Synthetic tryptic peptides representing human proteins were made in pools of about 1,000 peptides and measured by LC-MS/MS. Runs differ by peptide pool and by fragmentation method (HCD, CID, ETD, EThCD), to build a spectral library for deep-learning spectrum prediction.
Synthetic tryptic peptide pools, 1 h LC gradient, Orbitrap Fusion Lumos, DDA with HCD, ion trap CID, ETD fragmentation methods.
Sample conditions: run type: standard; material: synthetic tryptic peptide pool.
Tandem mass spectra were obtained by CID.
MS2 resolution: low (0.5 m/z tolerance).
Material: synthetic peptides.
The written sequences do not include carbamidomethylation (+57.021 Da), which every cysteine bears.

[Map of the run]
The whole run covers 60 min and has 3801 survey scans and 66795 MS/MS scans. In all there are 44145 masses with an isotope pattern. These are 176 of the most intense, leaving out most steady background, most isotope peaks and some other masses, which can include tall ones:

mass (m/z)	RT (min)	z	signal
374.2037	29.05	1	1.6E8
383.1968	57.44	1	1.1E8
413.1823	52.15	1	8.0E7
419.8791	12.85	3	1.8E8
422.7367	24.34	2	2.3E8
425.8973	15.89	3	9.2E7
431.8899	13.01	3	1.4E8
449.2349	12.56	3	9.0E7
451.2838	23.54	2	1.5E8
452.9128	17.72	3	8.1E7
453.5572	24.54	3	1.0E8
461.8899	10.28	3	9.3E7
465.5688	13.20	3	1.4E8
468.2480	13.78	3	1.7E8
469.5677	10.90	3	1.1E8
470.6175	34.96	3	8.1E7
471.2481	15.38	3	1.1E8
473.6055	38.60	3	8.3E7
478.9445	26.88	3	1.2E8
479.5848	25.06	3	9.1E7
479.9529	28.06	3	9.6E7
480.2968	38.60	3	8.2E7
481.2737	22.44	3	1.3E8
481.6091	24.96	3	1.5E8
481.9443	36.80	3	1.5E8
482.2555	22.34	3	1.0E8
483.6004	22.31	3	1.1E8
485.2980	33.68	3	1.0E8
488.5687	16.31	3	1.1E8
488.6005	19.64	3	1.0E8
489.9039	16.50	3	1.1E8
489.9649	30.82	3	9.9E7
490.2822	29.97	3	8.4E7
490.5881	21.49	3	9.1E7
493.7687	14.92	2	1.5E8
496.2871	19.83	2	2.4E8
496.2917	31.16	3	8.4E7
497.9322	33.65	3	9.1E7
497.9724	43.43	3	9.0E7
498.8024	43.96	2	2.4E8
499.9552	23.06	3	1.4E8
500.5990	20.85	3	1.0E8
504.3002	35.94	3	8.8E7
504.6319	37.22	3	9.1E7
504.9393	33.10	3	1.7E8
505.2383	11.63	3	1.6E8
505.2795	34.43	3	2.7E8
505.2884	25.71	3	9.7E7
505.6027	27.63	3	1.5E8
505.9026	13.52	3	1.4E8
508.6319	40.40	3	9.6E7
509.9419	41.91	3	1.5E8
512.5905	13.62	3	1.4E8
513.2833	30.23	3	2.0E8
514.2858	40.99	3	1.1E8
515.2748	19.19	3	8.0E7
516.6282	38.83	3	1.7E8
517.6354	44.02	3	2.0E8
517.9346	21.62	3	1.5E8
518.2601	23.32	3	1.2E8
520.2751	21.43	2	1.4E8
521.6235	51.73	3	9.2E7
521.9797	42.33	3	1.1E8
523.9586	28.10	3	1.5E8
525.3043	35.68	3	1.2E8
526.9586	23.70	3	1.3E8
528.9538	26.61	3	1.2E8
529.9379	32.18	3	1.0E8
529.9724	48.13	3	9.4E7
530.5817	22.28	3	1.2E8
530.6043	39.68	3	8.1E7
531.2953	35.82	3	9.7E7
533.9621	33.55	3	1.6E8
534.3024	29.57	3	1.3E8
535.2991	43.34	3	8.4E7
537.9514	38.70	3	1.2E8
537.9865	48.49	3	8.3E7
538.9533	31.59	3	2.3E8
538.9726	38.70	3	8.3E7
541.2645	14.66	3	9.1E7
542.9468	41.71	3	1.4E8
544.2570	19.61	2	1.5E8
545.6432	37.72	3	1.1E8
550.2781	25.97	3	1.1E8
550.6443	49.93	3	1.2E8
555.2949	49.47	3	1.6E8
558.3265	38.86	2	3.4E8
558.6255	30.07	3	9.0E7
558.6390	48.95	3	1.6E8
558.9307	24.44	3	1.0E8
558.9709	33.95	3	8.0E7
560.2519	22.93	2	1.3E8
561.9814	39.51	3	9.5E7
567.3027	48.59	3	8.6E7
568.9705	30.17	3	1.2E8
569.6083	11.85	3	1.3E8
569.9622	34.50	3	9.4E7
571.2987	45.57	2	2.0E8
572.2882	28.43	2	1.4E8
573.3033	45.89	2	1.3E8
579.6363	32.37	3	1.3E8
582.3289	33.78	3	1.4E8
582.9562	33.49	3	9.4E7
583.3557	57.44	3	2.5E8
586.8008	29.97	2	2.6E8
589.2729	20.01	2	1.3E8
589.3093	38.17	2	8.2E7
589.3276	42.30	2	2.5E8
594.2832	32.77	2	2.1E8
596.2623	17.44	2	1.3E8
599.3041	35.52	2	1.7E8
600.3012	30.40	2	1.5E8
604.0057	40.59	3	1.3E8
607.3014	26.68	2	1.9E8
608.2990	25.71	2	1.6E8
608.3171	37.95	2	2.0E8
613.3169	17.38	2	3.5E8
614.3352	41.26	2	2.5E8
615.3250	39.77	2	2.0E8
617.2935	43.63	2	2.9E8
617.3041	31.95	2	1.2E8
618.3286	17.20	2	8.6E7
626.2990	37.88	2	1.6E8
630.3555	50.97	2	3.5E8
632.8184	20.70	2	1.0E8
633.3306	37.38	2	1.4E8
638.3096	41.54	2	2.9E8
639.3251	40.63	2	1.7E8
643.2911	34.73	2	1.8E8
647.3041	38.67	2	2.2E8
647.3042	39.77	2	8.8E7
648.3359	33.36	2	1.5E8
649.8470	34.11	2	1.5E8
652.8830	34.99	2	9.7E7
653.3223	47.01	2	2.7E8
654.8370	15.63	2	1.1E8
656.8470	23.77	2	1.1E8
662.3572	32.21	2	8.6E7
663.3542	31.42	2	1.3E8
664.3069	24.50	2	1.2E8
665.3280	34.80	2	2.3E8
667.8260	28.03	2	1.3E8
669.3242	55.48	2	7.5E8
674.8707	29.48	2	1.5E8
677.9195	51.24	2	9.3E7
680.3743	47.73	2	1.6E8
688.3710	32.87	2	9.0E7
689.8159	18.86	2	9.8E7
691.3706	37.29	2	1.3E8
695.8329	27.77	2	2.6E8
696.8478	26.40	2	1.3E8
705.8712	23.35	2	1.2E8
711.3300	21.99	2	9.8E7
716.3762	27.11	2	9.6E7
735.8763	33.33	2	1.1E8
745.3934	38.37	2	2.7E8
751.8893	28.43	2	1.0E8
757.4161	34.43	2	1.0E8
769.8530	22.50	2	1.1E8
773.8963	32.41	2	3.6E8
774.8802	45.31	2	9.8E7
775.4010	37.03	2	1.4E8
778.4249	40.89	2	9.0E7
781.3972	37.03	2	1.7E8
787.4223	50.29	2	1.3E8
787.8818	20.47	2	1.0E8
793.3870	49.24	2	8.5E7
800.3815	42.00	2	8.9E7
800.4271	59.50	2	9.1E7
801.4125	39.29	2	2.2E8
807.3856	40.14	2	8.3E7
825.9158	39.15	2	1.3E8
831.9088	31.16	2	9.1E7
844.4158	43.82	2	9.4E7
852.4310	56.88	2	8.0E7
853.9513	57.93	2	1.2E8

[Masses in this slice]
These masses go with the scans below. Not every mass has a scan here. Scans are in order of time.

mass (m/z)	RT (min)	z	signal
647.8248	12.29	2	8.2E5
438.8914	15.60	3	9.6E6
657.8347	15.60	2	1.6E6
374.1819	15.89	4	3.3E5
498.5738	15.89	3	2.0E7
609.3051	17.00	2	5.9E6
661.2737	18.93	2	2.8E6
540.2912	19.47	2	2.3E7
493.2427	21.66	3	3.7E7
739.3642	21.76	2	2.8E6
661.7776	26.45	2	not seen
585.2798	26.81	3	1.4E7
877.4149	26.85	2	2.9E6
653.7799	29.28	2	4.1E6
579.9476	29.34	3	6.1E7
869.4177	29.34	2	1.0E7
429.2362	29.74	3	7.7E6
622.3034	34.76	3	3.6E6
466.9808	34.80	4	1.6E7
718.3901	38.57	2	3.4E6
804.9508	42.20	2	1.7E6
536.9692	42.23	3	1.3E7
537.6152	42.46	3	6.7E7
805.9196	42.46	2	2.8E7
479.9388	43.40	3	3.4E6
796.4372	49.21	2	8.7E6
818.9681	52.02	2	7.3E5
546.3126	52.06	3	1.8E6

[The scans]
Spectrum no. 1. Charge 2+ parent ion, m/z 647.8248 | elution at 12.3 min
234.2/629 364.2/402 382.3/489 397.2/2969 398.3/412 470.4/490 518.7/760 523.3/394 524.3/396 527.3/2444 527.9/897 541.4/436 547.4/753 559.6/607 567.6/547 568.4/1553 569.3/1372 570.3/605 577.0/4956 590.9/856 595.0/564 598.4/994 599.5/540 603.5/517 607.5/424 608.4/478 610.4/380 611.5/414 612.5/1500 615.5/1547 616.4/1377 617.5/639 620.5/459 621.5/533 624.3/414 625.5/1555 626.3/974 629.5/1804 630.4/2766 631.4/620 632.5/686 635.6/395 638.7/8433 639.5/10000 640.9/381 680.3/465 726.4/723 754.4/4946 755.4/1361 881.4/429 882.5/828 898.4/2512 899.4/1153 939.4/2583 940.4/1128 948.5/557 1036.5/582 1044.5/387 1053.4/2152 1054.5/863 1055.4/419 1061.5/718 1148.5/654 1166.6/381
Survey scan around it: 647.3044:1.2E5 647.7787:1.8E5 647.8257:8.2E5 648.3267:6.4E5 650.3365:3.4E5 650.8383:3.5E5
What it could be: {"AAVNGKGQGDYSK": "99%"}
Fragment ions:
- prec-H2O^2, 638.7
- y11^2, 577.0
- y7, 754.4
- y3, 397.2
- y9, 939.4
- b10, 898.4
- y10^2, 527.3
- y10, 1053.4
- y12^2, 612.5
- y7 13C, 755.4
- b10 13C, 899.4
- y9 13C, 940.4
- b7, 598.4
- y10 13C, 1054.5
- y8, 882.5
- b8, 726.4
- b11, 1061.5
- b12, 1148.5
- y2, 234.2
- y10-NH3, 1036.5
- y9^2, 470.4
- y6-NH3, 680.3
- b6, 541.4
- b10-NH3, 881.4
- y3 13C, 398.3
- b6-NH3, 524.3
- b6-H2O, 523.3
- b11-NH3, 1044.5

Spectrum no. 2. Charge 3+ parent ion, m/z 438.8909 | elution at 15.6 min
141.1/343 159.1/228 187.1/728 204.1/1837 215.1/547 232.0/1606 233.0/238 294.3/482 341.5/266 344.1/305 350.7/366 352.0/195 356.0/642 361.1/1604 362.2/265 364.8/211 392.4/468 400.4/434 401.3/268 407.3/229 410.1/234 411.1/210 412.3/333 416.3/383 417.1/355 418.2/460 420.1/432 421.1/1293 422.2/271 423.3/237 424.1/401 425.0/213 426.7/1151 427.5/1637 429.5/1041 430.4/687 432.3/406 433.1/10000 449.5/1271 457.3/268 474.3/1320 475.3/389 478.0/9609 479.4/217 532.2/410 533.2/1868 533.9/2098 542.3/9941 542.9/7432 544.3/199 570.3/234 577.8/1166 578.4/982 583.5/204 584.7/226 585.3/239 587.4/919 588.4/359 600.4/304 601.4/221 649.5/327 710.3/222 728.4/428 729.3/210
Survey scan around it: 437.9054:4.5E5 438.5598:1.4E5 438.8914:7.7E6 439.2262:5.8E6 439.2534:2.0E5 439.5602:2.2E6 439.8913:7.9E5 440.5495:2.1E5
What it could be: {"CAEGGGPVLGRNK": "99%"}
Fragment ions:
- prec-H2O^3, 433.1
- y11^2, 542.3
- y10^2, 478.0
- a2, 204.1
- b2, 232.0
- b3, 361.1
- y4, 474.3
- y8^2 or b9^2, 421.1
- y9^2, 449.5
- y12^2, 577.8
- y5, 587.4
- b4, 418.2
- b8, 728.4
- b6, 532.2
- y4 13C, 475.3
- y5 13C, 588.4
- b3 13C, 362.2
- y5-NH3, 570.3
- b8-H2O, 710.3
- b8 13C, 729.3

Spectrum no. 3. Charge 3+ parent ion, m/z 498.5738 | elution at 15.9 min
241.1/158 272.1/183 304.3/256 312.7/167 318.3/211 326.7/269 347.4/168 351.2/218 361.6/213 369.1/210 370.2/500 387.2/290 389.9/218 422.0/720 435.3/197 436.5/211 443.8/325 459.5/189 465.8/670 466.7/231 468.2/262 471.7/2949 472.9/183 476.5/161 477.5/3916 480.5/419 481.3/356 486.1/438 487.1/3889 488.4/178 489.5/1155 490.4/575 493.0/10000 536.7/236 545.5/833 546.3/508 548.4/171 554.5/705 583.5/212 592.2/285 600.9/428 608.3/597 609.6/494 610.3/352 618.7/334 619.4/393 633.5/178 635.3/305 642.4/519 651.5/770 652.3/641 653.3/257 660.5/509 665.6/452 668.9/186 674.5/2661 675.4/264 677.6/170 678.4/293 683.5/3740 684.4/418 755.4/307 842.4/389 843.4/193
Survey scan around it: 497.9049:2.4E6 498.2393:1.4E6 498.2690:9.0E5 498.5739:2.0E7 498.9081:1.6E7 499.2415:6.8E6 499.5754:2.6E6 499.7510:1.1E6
What it could be: {"KEEQHSM(ox)LGSGFK": "99%"}
Fragment ions:
- prec-H2O^3, 493.0
- y12^2, 683.5
- b12^2 or y12-H2O^2, 674.5
- y10-H2O^2, 545.5
- y10^2, 554.5
- y6, 608.3
- y8, 842.4
- y7, 755.4
- b3, 387.2
- y3, 351.2
- y8 13C, 843.4

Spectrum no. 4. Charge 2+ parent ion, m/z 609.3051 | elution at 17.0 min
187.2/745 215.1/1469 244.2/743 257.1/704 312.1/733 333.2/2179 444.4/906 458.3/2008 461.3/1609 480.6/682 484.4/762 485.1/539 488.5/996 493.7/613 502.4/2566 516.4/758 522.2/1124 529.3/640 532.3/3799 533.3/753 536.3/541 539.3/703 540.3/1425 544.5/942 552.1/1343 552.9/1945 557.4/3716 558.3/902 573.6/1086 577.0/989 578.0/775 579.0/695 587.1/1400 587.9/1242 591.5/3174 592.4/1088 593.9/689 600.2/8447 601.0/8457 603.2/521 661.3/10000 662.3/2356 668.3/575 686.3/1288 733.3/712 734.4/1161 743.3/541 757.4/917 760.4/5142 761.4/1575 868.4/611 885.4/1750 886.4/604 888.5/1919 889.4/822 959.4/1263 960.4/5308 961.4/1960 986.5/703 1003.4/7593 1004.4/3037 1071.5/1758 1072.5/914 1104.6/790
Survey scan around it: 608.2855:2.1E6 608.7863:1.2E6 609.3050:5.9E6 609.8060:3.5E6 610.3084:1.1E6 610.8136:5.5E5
What it could be: {"LTDQVEAQGEK": "99%"}
Fragment ions:
- y6, 661.3
- prec-H2O^2, 600.2
- y9, 1003.4
- y7, 760.4
- y5, 532.3
- b5, 557.4
- y9 13C, 1004.4
- y9^2, 502.4
- y6 13C, 662.3
- y3, 333.2
- b4, 458.3
- y10^2, 552.9
- y8, 888.5
- b10, 1071.5
- b8, 885.4
- y4, 461.3
- y7 13C, 761.4
- b2, 215.1
- b5-NH3, 540.3
- b6, 686.3
- b7, 757.4
- b10 13C, 1072.5
- b5 13C, 558.3
- y8 13C, 889.4
- y10, 1104.6
- y5 13C, 533.3
- a2, 187.2
- b3-H2O, 312.1
- y9-NH3, 986.5
- b5-H2O, 539.3
- a5, 529.3
- b8-NH3, 868.4
- b8 13C, 886.4
- b6-H2O, 668.3
- y7-NH3, 743.3

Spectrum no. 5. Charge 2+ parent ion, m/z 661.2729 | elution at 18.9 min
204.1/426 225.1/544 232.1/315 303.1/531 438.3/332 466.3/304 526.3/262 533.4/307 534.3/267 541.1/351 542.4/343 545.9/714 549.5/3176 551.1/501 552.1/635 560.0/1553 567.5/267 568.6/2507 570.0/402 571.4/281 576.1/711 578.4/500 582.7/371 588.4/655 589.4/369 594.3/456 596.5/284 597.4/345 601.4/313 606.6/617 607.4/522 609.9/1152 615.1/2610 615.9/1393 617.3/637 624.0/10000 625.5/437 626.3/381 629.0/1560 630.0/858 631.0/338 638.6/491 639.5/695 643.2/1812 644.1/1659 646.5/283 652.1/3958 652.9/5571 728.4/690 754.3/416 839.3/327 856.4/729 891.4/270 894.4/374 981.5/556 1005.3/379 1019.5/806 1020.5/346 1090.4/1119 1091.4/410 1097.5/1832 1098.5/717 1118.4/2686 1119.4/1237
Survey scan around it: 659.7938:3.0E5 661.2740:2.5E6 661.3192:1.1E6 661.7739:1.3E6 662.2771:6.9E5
What it could be: {"ACAYQCHNLQG": "99%"}
Fragment ions:
- b10^2, 624.0
- prec-H2O^2, 652.1
- b9, 1118.4
- b9^2, 560.0
- b9 13C, 1119.4
- y9, 1090.4
- y8, 1019.5
- y7, 856.4
- y6, 728.4
- b3, 303.1
- b5, 594.3
- b6, 754.3
- y9 13C, 1091.4
- b8, 1005.3
- y8 13C, 1020.5
- a4, 438.3
- y7-NH3, 839.3
- b2, 232.1
- b4, 466.3
- b7, 891.4

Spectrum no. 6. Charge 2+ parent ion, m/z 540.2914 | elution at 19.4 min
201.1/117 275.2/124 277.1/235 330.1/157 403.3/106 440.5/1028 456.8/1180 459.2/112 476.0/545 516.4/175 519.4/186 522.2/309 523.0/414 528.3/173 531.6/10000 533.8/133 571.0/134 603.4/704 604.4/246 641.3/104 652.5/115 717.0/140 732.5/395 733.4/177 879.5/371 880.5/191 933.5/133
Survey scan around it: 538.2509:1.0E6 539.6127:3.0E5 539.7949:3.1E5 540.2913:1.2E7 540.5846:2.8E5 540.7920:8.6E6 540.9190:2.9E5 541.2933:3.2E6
What it could be: {"EAFESLQKK": "99%"}
Fragment ions:
- prec-H2O^2, 531.6
- y7^2, 440.5
- y5, 603.4
- y8^2, 476.0
- y6, 732.5
- y7, 879.5
- y5 13C, 604.4
- y7 13C, 880.5
- y6 13C, 733.4
- y2, 275.2
- b2, 201.1
- b4-H2O, 459.2
- y3, 403.3

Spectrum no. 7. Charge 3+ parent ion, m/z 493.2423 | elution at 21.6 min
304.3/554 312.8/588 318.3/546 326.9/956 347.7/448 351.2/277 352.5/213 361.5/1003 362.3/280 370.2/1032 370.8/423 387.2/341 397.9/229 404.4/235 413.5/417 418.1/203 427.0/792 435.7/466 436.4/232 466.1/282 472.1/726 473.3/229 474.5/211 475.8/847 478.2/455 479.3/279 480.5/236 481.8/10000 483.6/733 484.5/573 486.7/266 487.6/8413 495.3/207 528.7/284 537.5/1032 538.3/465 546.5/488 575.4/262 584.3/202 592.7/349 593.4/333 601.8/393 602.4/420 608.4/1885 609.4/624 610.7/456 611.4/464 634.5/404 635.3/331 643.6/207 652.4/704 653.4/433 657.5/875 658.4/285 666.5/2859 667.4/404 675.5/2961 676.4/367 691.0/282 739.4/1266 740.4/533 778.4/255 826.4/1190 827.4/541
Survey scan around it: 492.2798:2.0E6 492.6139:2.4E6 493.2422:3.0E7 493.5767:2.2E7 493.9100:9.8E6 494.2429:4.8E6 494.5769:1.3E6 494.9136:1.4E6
Relative to scan 3, this peptide measures about 15.99 Da lighter. Shared peaks include that scan's b3, y3 and y6. Shifted by that mass, divided by the ion's charge: that scan's y8 to 826.4, y12^2 to 675.5.
What it could be: {"KEEQHSMLGSGFK": "99%"}
Fragment ions:
- y9^2, 481.8
- prec-H2O^3, 487.6
- y12^2, 675.5
- b12^2 or y12-H2O^2, 666.5
- y6, 608.4
- y7 or b6, 739.4
- y8, 826.4
- y10-H2O^2, 537.5
- b5^2, 326.9
- b12-H2O^2, 657.5
- y6 13C, 609.4
- y8 13C, 827.4
- b3, 387.2
- y3, 351.2
- y5, 495.3

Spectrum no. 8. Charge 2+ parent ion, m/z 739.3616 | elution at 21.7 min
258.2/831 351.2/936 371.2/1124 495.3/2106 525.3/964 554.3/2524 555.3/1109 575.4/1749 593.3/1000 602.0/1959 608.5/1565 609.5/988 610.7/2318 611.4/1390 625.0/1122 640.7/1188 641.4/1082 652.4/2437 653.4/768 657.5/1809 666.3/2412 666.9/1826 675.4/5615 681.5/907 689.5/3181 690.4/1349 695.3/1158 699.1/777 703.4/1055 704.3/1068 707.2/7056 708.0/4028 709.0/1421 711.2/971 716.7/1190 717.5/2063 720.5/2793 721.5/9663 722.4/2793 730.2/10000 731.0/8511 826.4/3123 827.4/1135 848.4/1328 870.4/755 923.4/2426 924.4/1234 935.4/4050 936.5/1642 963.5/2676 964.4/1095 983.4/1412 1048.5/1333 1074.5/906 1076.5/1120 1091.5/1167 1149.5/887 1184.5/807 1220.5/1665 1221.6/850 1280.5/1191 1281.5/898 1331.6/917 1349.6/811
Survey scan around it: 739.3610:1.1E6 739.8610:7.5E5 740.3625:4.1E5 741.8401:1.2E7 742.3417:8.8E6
Same neutral mass as scan 7, at another charge and at about the same time. The peaks in common include scan 7's y3, y5, y6, y8 and y12^2.
What it could be: {"KEEQHSMLGSGFK": "99%"}
Fragment ions:
- prec-H2O^2, 730.2
- y12^2, 675.4
- y8, 826.4
- y9, 963.5
- b5, 652.4
- b12^2 or y12-H2O^2, 666.3
- y11^2, 610.7
- y5, 495.3
- y11, 1220.5
- y6, 608.5
- b8, 983.4
- y10, 1091.5
- y8 13C, 827.4
- y9 13C, 964.4
- y3, 351.2
- b12, 1331.6
- y10-NH3, 1074.5
- y11 13C, 1221.6
- b2, 258.2
- y12, 1349.6
- b11, 1184.5
- b5 13C, 653.4
- b7, 870.4

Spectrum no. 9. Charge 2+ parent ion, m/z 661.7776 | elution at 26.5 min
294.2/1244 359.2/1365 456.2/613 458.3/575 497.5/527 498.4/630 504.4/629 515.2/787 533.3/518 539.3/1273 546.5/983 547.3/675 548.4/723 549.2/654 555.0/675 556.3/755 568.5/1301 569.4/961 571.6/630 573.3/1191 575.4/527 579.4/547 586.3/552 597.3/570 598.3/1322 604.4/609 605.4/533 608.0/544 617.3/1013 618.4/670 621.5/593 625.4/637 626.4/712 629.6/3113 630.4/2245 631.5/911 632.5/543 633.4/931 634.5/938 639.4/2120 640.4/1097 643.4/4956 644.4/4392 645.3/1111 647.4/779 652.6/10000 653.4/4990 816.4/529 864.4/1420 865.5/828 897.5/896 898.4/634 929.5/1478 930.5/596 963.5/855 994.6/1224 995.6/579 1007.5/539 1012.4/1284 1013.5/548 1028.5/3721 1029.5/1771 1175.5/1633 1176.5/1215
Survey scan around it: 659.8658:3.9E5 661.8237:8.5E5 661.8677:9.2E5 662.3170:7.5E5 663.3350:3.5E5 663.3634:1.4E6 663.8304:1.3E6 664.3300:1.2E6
What it could be: {"M(ox)YDEEYLESK": "99%"}
Fragment ions:
- prec-H2O^2, 652.6
- y5, 639.4
- y9, 1175.5
- y8, 1012.4
- y5 13C, 640.4
- y7, 897.5
- b4, 555.0
- y7 13C, 898.4
- y5-H2O, 621.5
- y4-H2O, 458.3
- y8 13C, 1013.5

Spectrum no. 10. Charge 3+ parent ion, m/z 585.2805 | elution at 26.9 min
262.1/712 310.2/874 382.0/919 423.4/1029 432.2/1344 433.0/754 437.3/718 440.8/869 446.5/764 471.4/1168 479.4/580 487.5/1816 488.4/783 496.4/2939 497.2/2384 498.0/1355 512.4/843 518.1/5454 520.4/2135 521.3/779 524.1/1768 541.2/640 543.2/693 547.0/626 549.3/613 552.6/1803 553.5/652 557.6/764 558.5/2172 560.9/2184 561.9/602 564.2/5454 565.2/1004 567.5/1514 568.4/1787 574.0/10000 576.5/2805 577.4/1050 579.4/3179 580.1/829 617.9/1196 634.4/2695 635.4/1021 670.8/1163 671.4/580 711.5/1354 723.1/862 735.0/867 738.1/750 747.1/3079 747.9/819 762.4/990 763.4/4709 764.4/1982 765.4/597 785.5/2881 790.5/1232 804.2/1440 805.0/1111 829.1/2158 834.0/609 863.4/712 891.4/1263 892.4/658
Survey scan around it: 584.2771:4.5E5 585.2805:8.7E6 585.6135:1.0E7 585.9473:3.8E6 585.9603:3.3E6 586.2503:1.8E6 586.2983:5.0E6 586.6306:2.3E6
What it could be: {"M(ox)NAKWDTQENPIYK": "99%"}
Fragment ions:
- y6, 763.4
- prec-H2O^3, 579.4
- y12^2, 747.1
- b8^2, 496.4
- y5, 634.4
- b9^2, 560.9
- y4, 520.4
- y6 13C, 764.4
- y13^2, 804.2
- y11^2, 711.5
- b7^2, 432.2
- y7, 891.4
- b10^2, 617.9
- y3, 423.4
- y5 13C, 635.4
- b6, 762.4
- y2, 310.2
- b12^2, 723.1
- y4 13C, 521.3
- y7^2, 446.5
- y7-H2O^2, 437.3
- b2, 262.1
- b7, 863.4
- y7 13C, 892.4

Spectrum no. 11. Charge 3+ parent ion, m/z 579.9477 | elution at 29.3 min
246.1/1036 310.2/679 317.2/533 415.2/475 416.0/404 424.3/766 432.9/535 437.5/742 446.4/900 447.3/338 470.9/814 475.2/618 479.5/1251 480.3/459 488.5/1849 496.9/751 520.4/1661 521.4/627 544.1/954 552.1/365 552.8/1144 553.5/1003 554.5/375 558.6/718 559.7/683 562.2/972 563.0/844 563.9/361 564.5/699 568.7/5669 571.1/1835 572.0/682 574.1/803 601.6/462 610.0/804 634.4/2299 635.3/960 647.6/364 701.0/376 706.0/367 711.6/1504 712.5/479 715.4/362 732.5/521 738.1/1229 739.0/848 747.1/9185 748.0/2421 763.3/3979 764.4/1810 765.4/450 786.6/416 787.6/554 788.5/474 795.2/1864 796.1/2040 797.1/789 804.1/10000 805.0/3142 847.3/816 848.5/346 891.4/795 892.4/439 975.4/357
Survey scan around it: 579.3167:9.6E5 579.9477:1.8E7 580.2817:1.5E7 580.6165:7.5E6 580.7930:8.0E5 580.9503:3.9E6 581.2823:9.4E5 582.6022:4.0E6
Relative to scan 10, the neutral mass is about 16.00 Da lighter. Recurring here: that scan's y4, y5, y6, y7, y7^2, y11^2, y12^2 and y13^2. Moved by the same mass, divided by the ion's charge: scan 10's b2 to 246.1, b7 to 847.3, b7^2 to 424.3, b8^2 to 488.5, b9^2 to 552.8.
What it could be: {"MNAKWDTQENPIYK": "99%"}
Fragment ions:
- y13^2, 804.1
- y12^2, 747.1
- y6, 763.3
- y5, 634.4
- b8^2, 488.5
- y6 13C, 764.4
- y4, 520.4
- y11^2, 711.6
- b8-H2O^2, 479.5
- y12-H2O^2, 738.1
- b9^2, 552.8
- b2, 246.1
- y5 13C, 635.3
- y7^2, 446.4
- b7, 847.3
- b10^2, 610.0
- prec-H2O^3, 574.1
- y7, 891.4
- b7^2, 424.3
- y8^2, 496.9
- y2, 310.2
- y4 13C, 521.4
- b3, 317.2
- y7 13C, 892.4
- y10^2, 647.6
- b8, 975.4
- b7 13C, 848.5

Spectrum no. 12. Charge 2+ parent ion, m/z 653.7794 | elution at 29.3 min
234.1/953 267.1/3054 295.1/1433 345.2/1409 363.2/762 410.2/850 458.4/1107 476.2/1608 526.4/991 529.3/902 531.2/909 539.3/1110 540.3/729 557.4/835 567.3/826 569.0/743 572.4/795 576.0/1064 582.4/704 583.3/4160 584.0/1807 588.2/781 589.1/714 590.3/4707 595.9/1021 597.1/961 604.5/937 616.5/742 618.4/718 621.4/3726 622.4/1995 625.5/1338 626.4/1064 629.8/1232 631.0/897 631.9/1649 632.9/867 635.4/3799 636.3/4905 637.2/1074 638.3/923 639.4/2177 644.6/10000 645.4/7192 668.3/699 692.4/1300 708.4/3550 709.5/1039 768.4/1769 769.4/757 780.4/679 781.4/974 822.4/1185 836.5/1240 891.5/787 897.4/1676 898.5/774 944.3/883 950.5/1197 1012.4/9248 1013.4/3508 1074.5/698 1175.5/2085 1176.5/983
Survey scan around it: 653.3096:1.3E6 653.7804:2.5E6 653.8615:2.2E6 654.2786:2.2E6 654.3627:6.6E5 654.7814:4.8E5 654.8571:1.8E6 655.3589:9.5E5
Against scan 9, the neutral mass is about 16.00 Da lighter. The peaks in common include scan 9's y5, y7, y8 and y9. Shifted by that mass: that scan's b4 to 539.3.
What it could be: {"MYDEEYLESK": "99%"}
Fragment ions:
- prec-H2O^2, 644.6
- y8, 1012.4
- y8 13C, 1013.4
- a2, 267.1
- y5, 639.4
- y9, 1175.5
- y6, 768.4
- y7, 897.4
- y4, 476.2
- b2, 295.1
- y3-H2O, 345.2
- b4, 539.3
- y9 13C, 1176.5
- y2, 234.1
- b7, 944.3
- b3, 410.2
- y9^2, 588.2
- y7 13C, 898.5
- y3, 363.2
- y6 13C, 769.4
- b5, 668.3

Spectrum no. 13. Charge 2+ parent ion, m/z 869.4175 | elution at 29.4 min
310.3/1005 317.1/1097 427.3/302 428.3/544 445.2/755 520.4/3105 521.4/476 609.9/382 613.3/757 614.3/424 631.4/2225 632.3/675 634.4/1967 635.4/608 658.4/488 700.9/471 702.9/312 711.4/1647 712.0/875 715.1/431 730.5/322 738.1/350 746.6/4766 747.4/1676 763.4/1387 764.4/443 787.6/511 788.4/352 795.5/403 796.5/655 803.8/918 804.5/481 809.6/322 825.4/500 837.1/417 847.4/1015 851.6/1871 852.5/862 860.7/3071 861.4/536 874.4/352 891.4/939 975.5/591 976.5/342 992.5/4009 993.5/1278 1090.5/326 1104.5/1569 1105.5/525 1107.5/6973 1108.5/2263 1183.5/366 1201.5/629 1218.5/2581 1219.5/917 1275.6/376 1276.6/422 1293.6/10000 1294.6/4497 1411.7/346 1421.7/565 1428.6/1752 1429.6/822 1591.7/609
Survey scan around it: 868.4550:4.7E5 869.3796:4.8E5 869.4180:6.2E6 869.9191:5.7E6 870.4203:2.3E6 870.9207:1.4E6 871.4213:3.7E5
Same neutral mass as scan 11, in a different charge state and at about the same time. The peaks in common include that scan's b8, y2, y4, y5, y6, y7, y11^2 and y13^2.
What it could be: {"MNAKWDTQENPIYK": "99%"}
Fragment ions:
- y10, 1293.6
- y9, 1107.5
- y12^2 or b6, 746.6
- y10 13C, 1294.6
- y8, 992.5
- y4, 520.4
- prec-H2O^2, 860.7
- b10, 1218.5
- y9 13C, 1108.5
- b5, 631.4
- y5, 634.4
- b12, 1428.6
- y11^2, 711.4
- b9, 1104.5
- y6, 763.4
- y8 13C, 993.5
- b3, 317.1
- b7, 847.4
- y2, 310.3
- y7, 891.4
- y13^2, 803.8
- b10 13C, 1219.5
- b12 13C, 1429.6
- b5-H2O, 613.3
- b4, 445.2
- b5 13C, 632.3
- b10-NH3, 1201.5
- b13, 1591.7
- y5 13C, 635.4
- b8, 975.5
- y11, 1421.7
- b4-NH3, 428.3
- b9 13C, 1105.5
- y4 13C, 521.4
- y6 13C, 764.4
- y10-NH3, 1276.6
- y10-H2O, 1275.6
- y7-NH3, 874.4
- b12-NH3, 1411.7
- b8 13C, 976.5
- y9-NH3, 1090.5
- b4-H2O, 427.3

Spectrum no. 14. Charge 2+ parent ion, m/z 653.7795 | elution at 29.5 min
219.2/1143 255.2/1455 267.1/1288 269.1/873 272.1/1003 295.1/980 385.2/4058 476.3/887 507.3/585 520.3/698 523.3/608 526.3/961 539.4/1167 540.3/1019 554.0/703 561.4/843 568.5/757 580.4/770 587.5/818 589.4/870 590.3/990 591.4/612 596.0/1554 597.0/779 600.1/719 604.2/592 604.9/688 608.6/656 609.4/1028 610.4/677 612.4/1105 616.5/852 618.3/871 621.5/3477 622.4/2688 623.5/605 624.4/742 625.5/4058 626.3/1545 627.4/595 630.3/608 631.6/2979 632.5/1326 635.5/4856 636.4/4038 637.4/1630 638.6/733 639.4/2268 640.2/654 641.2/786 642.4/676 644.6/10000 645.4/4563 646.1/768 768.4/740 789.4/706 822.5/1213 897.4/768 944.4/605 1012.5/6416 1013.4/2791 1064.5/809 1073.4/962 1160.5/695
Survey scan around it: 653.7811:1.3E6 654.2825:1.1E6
The same precursor as scan 12 and at about the same time. Recurring here: scan 12's b2, b4, b7, y4, y5, y6, y7 and y8.
What it could be: {"MYDEEYLESK": "99%"}
Fragment ions:
- prec-H2O^2, 644.6
- y8, 1012.5
- y8 13C, 1013.4
- y5, 639.4
- a2, 267.1
- b4, 539.4
- b2, 295.1
- b8, 1073.4
- y4, 476.3
- y7, 897.4
- y6, 768.4
- b9, 1160.5
- y5 13C, 640.2
- b7, 944.4

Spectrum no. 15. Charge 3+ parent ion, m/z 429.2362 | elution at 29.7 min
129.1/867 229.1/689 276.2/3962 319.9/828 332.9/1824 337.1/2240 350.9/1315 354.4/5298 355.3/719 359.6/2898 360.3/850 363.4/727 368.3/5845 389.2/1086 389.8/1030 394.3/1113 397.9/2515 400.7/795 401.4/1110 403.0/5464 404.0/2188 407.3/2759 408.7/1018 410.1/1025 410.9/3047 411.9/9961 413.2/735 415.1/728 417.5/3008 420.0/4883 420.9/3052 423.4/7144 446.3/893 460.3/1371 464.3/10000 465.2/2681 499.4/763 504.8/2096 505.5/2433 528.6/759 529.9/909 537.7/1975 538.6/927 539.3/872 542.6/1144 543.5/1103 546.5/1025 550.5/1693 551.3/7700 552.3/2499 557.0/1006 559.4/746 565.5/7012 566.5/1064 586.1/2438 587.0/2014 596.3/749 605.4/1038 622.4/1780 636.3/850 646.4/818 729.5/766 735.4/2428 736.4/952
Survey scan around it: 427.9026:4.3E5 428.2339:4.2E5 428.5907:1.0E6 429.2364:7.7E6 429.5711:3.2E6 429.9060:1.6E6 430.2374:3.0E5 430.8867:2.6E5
What it could be: {"GVTHLNISGLKM(ox)": "99%"}
Fragment ions:
- y4, 464.3
- b8^2, 411.9
- y5, 551.3
- prec-H2O^3, 423.4
- y10^2, 565.5
- b7^2, 368.3
- y2-H2O or y5^2, 276.2
- y3, 407.3
- y4 13C, 465.2
- y5 13C, 552.3
- b7, 735.4
- y6^2, 332.9
- b6, 622.4
- y7^2, 389.8
- b7 13C, 736.4
- y8^2 or y4-H2O, 446.3
- a2, 129.1

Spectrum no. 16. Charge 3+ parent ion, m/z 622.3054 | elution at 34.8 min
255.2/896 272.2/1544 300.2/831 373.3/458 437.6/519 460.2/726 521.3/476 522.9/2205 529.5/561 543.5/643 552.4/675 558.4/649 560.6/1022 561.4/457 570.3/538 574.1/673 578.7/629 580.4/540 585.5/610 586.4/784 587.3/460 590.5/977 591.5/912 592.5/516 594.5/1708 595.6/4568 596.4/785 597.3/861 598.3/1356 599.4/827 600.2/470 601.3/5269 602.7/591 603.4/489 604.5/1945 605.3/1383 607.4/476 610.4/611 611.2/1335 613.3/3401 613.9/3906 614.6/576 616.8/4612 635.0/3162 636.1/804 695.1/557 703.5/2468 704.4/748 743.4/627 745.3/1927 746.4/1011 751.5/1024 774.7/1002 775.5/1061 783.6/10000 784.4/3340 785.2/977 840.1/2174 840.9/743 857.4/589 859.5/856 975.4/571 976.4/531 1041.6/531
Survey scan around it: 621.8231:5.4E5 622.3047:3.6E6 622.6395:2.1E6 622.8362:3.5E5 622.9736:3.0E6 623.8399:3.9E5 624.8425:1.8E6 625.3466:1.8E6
What it could be: {"WLCHPLGQKFFM(ox)ER": "99%"}
Fragment ions:
- y12^2, 783.6
- y10^2, 635.0
- y11^2, 703.5
- y12^3, 522.9
- y13^2, 840.1
- y5, 745.3
- a2, 272.2
- y4, 598.3
- y13^3 or b9^2, 560.6
- y5 13C, 746.4
- b4, 597.3
- b2, 300.2
- y9^2, 586.4
- b3, 460.2
- y5^2, 373.3

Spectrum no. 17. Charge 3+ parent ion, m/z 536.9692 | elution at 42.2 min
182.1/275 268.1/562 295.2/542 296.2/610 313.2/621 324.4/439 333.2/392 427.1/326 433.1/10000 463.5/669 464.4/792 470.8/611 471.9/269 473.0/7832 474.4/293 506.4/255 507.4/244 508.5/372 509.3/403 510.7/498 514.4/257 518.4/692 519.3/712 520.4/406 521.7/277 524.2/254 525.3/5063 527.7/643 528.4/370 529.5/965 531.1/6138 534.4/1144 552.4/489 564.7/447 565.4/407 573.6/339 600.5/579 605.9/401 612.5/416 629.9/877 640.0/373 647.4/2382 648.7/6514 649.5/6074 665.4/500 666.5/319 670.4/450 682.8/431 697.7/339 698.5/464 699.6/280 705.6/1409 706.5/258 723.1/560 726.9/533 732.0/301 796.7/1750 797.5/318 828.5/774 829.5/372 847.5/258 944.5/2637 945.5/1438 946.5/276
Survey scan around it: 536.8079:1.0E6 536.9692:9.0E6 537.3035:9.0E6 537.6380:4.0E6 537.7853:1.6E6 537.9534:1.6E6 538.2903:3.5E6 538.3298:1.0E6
What it could be: {"QAIPAALPTYHLWK": "99%"}
Fragment ions:
- y11^3, 433.1
- y7^2, 473.0
- y11^2, 648.7
- prec-H2O^3, 531.1
- y7, 944.5
- b7-H2O, 647.4
- y7 13C, 945.5
- y12^2, 705.6
- b6-H2O, 534.4
- y8^2, 529.5
- b12-H2O^2, 629.9
- b3, 313.2
- b3-NH3, 296.2
- y10^2, 600.5
- b3-H2O, 295.2
- b7, 665.4
- b6, 552.4
- b2-H2O, 182.1
- y6, 847.5

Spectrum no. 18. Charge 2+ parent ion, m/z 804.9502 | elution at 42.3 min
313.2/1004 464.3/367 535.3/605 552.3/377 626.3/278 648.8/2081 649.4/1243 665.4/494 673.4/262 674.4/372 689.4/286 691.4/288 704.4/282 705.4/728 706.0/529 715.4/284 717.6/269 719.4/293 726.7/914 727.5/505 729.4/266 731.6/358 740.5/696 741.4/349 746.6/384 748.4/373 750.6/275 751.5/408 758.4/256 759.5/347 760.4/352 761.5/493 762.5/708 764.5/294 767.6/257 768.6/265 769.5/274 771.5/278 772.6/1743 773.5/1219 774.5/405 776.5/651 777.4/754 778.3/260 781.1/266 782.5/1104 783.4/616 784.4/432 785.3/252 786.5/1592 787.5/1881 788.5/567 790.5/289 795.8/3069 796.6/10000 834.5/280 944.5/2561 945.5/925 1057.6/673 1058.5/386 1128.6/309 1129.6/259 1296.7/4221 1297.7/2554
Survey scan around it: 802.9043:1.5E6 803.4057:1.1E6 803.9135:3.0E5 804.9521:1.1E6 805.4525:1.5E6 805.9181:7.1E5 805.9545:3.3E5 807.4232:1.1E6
The same neutral mass as scan 17, in a different charge state and at about the same time. The peaks in common include scan 17's b3, b6, b7, y7, y11^2 and y12^2.
What it could be: {"QAIPAALPTYHLWK": "99%"}
Fragment ions:
- y11, 1296.7
- prec-H2O^2, 795.8
- y7, 944.5
- y11 13C, 1297.7
- y11^2, 648.8
- b3, 313.2
- y7 13C, 945.5
- y12^2, 705.4
- b8, 762.5
- y8, 1057.6
- b6-NH3, 535.3
- b7, 665.4
- y8 13C, 1058.5
- b6, 552.3
- b5-NH3, 464.3
- y9, 1128.6
- y5-NH3, 729.4
- y9 13C, 1129.6

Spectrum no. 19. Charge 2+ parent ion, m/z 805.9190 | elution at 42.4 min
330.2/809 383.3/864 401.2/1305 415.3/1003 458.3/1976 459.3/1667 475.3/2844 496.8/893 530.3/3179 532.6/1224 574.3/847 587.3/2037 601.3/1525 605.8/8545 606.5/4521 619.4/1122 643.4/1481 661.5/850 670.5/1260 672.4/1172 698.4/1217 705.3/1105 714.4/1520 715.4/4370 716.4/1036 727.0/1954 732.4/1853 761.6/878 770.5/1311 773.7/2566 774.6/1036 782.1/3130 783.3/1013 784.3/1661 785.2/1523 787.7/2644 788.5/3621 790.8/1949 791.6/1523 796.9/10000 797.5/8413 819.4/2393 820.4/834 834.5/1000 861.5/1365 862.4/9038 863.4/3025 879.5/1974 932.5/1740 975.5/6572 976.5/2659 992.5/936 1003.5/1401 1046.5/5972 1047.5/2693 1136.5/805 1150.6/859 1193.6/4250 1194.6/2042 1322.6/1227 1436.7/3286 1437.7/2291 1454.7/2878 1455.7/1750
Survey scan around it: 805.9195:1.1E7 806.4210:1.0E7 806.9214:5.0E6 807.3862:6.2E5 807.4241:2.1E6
What it could be: {"ASLEFALFQEGSRR": "99%"}
Fragment ions:
- prec-H2O^2, 796.9
- y10^2, 605.8
- b11, 1193.6
- b13, 1436.7
- b5-H2O, 530.3
- y4, 475.3
- b13 13C, 1437.7
- b11 13C, 1194.6
- y5-NH3, 587.3
- y4-NH3, 458.3
- y7 or b8, 879.5
- y12^2, 727.0
- y6 or b7, 732.4
- b6-H2O, 601.3
- b7-H2O or y6-H2O, 714.4
- b8-H2O or y7-H2O, 861.5
- y13^2, 770.5
- b4, 401.2
- y11^2, 670.5
- y11-NH3, 1322.6
- y9^2, 532.6
- b6, 619.4
- y8, 992.5
- y8^2, 496.8
- b4-H2O, 383.3
- b10, 1136.5

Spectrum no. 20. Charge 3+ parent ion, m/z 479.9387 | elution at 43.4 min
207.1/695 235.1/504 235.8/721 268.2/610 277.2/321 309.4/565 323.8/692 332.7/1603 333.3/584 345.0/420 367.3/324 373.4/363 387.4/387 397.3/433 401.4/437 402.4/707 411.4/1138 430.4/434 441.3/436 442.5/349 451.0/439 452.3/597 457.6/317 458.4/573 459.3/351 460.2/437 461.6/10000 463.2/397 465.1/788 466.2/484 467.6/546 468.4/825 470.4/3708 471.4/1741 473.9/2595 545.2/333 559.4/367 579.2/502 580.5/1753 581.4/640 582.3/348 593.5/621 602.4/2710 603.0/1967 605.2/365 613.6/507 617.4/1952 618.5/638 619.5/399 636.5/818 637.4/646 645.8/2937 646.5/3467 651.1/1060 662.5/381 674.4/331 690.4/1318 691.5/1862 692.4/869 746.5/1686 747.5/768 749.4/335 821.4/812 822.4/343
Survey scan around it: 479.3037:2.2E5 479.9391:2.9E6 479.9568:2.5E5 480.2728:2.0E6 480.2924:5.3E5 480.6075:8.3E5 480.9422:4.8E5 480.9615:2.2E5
What it could be: {"SFDKTIEFPILK": "99%"}
Fragment ions:
- y4, 470.4
- b11^2, 646.5
- y10^2, 602.4
- prec-H2O^3, 473.9
- y5, 617.4
- y6, 746.5
- b7^2, 411.4
- b7, 821.4
- y6 13C, 747.5
- a2, 207.1
- y5 13C, 618.5
- y4-H2O, 452.3
- b2, 235.1
- b5, 579.2
- b4-H2O, 460.2
- y7^2, 430.4
- y3, 373.4
- b7 13C, 822.4
- b6-H2O, 674.4

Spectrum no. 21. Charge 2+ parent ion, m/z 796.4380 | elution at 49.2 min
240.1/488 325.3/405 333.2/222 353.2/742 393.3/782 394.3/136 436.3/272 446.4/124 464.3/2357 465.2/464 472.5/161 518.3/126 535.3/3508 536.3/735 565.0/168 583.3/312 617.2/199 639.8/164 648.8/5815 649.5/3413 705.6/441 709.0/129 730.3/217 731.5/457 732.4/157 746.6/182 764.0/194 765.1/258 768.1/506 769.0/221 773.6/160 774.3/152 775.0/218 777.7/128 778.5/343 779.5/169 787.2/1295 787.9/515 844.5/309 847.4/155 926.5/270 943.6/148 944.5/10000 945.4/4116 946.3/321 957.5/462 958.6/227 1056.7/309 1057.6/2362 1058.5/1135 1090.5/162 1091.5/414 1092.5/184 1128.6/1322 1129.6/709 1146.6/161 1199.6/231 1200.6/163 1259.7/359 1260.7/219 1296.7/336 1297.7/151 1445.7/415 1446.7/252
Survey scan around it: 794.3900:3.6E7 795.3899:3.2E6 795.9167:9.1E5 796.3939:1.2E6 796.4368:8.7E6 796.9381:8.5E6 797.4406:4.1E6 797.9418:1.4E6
Relative to scan 17, the neutral mass is about 17.02 Da lighter. The peaks in common include that scan's y6, y7, y11^2 and y12^2. Moved by the same mass: scan 17's b6 to 535.3.
What it could be: {"(pyro)-QAIPAALPTYHLWK": "99%"}
Fragment ions:
- y7, 944.5
- y11^2, 648.8
- y7 13C, 945.4
- b6, 535.3
- y8, 1057.6
- b5, 464.3
- y9, 1128.6
- prec-H2O^2, 787.2
- y8 13C, 1058.5
- b4, 393.3
- b6 13C, 536.3
- b5 13C, 465.2
- y12^2, 705.6
- b13, 1445.7
- b12, 1259.7
- y11, 1296.7
- y4, 583.3
- a5, 436.3
- y7-H2O, 926.5
- b13 13C, 1446.7
- y10, 1199.6
- y2, 333.2
- b12 13C, 1260.7
- y10 13C, 1200.6
- b11, 1146.6
- y6, 847.4
- y11 13C, 1297.7
- b4 13C, 394.3

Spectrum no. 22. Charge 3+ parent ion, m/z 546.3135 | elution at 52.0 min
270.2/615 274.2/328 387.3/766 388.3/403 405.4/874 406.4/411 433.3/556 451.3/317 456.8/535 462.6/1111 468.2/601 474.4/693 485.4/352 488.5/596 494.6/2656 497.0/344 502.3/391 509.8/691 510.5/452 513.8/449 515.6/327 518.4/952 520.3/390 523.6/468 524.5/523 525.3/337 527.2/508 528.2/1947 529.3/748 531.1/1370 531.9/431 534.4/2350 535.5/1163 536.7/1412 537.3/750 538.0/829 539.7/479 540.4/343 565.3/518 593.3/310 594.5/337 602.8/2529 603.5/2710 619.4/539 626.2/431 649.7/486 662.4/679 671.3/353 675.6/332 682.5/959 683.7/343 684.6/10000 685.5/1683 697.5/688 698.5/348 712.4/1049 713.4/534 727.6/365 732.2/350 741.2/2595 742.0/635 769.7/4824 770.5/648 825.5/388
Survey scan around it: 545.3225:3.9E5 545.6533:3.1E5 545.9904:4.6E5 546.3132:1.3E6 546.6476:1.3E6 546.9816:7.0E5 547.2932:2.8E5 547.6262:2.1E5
What it could be: {"VGIYWKDLQFLVR": "99%"}
Fragment ions:
- y10^2, 684.6
- y12^2, 769.7
- y11^3, 494.6
- y11^2, 741.2
- y9^2, 602.8
- y4, 534.4
- b11^2, 682.5
- y3, 387.3
- y5, 662.4
- b3, 270.2
- b4, 433.3
- b5, 619.4
- y2, 274.2

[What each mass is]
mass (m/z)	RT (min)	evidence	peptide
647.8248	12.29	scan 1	AAVNGKGQGDYSK
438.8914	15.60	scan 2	CAEGGGPVLGRNK
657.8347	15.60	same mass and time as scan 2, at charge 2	CAEGGGPVLGRNK
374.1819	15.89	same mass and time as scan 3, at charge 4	KEEQHSM(ox)LGSGFK
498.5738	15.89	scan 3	KEEQHSM(ox)LGSGFK
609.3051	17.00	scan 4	LTDQVEAQGEK
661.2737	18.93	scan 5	ACAYQCHNLQG
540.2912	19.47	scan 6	EAFESLQKK
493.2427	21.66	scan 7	KEEQHSMLGSGFK
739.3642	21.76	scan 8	KEEQHSMLGSGFK
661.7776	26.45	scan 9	M(ox)YDEEYLESK
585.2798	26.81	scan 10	M(ox)NAKWDTQENPIYK
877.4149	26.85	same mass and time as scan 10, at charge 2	M(ox)NAKWDTQENPIYK
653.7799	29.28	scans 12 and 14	MYDEEYLESK
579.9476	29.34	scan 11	MNAKWDTQENPIYK
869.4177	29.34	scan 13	MNAKWDTQENPIYK
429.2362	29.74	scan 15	GVTHLNISGLKM(ox)
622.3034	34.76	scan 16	WLCHPLGQKFFM(ox)ER
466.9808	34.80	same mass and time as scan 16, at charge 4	WLCHPLGQKFFM(ox)ER
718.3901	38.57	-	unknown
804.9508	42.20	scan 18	QAIPAALPTYHLWK
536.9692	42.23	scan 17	QAIPAALPTYHLWK
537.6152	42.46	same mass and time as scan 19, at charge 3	ASLEFALFQEGSRR
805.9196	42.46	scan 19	ASLEFALFQEGSRR
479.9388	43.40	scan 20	SFDKTIEFPILK
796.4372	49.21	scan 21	(pyro)-QAIPAALPTYHLWK
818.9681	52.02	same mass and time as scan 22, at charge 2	VGIYWKDLQFLVR
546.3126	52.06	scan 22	VGIYWKDLQFLVR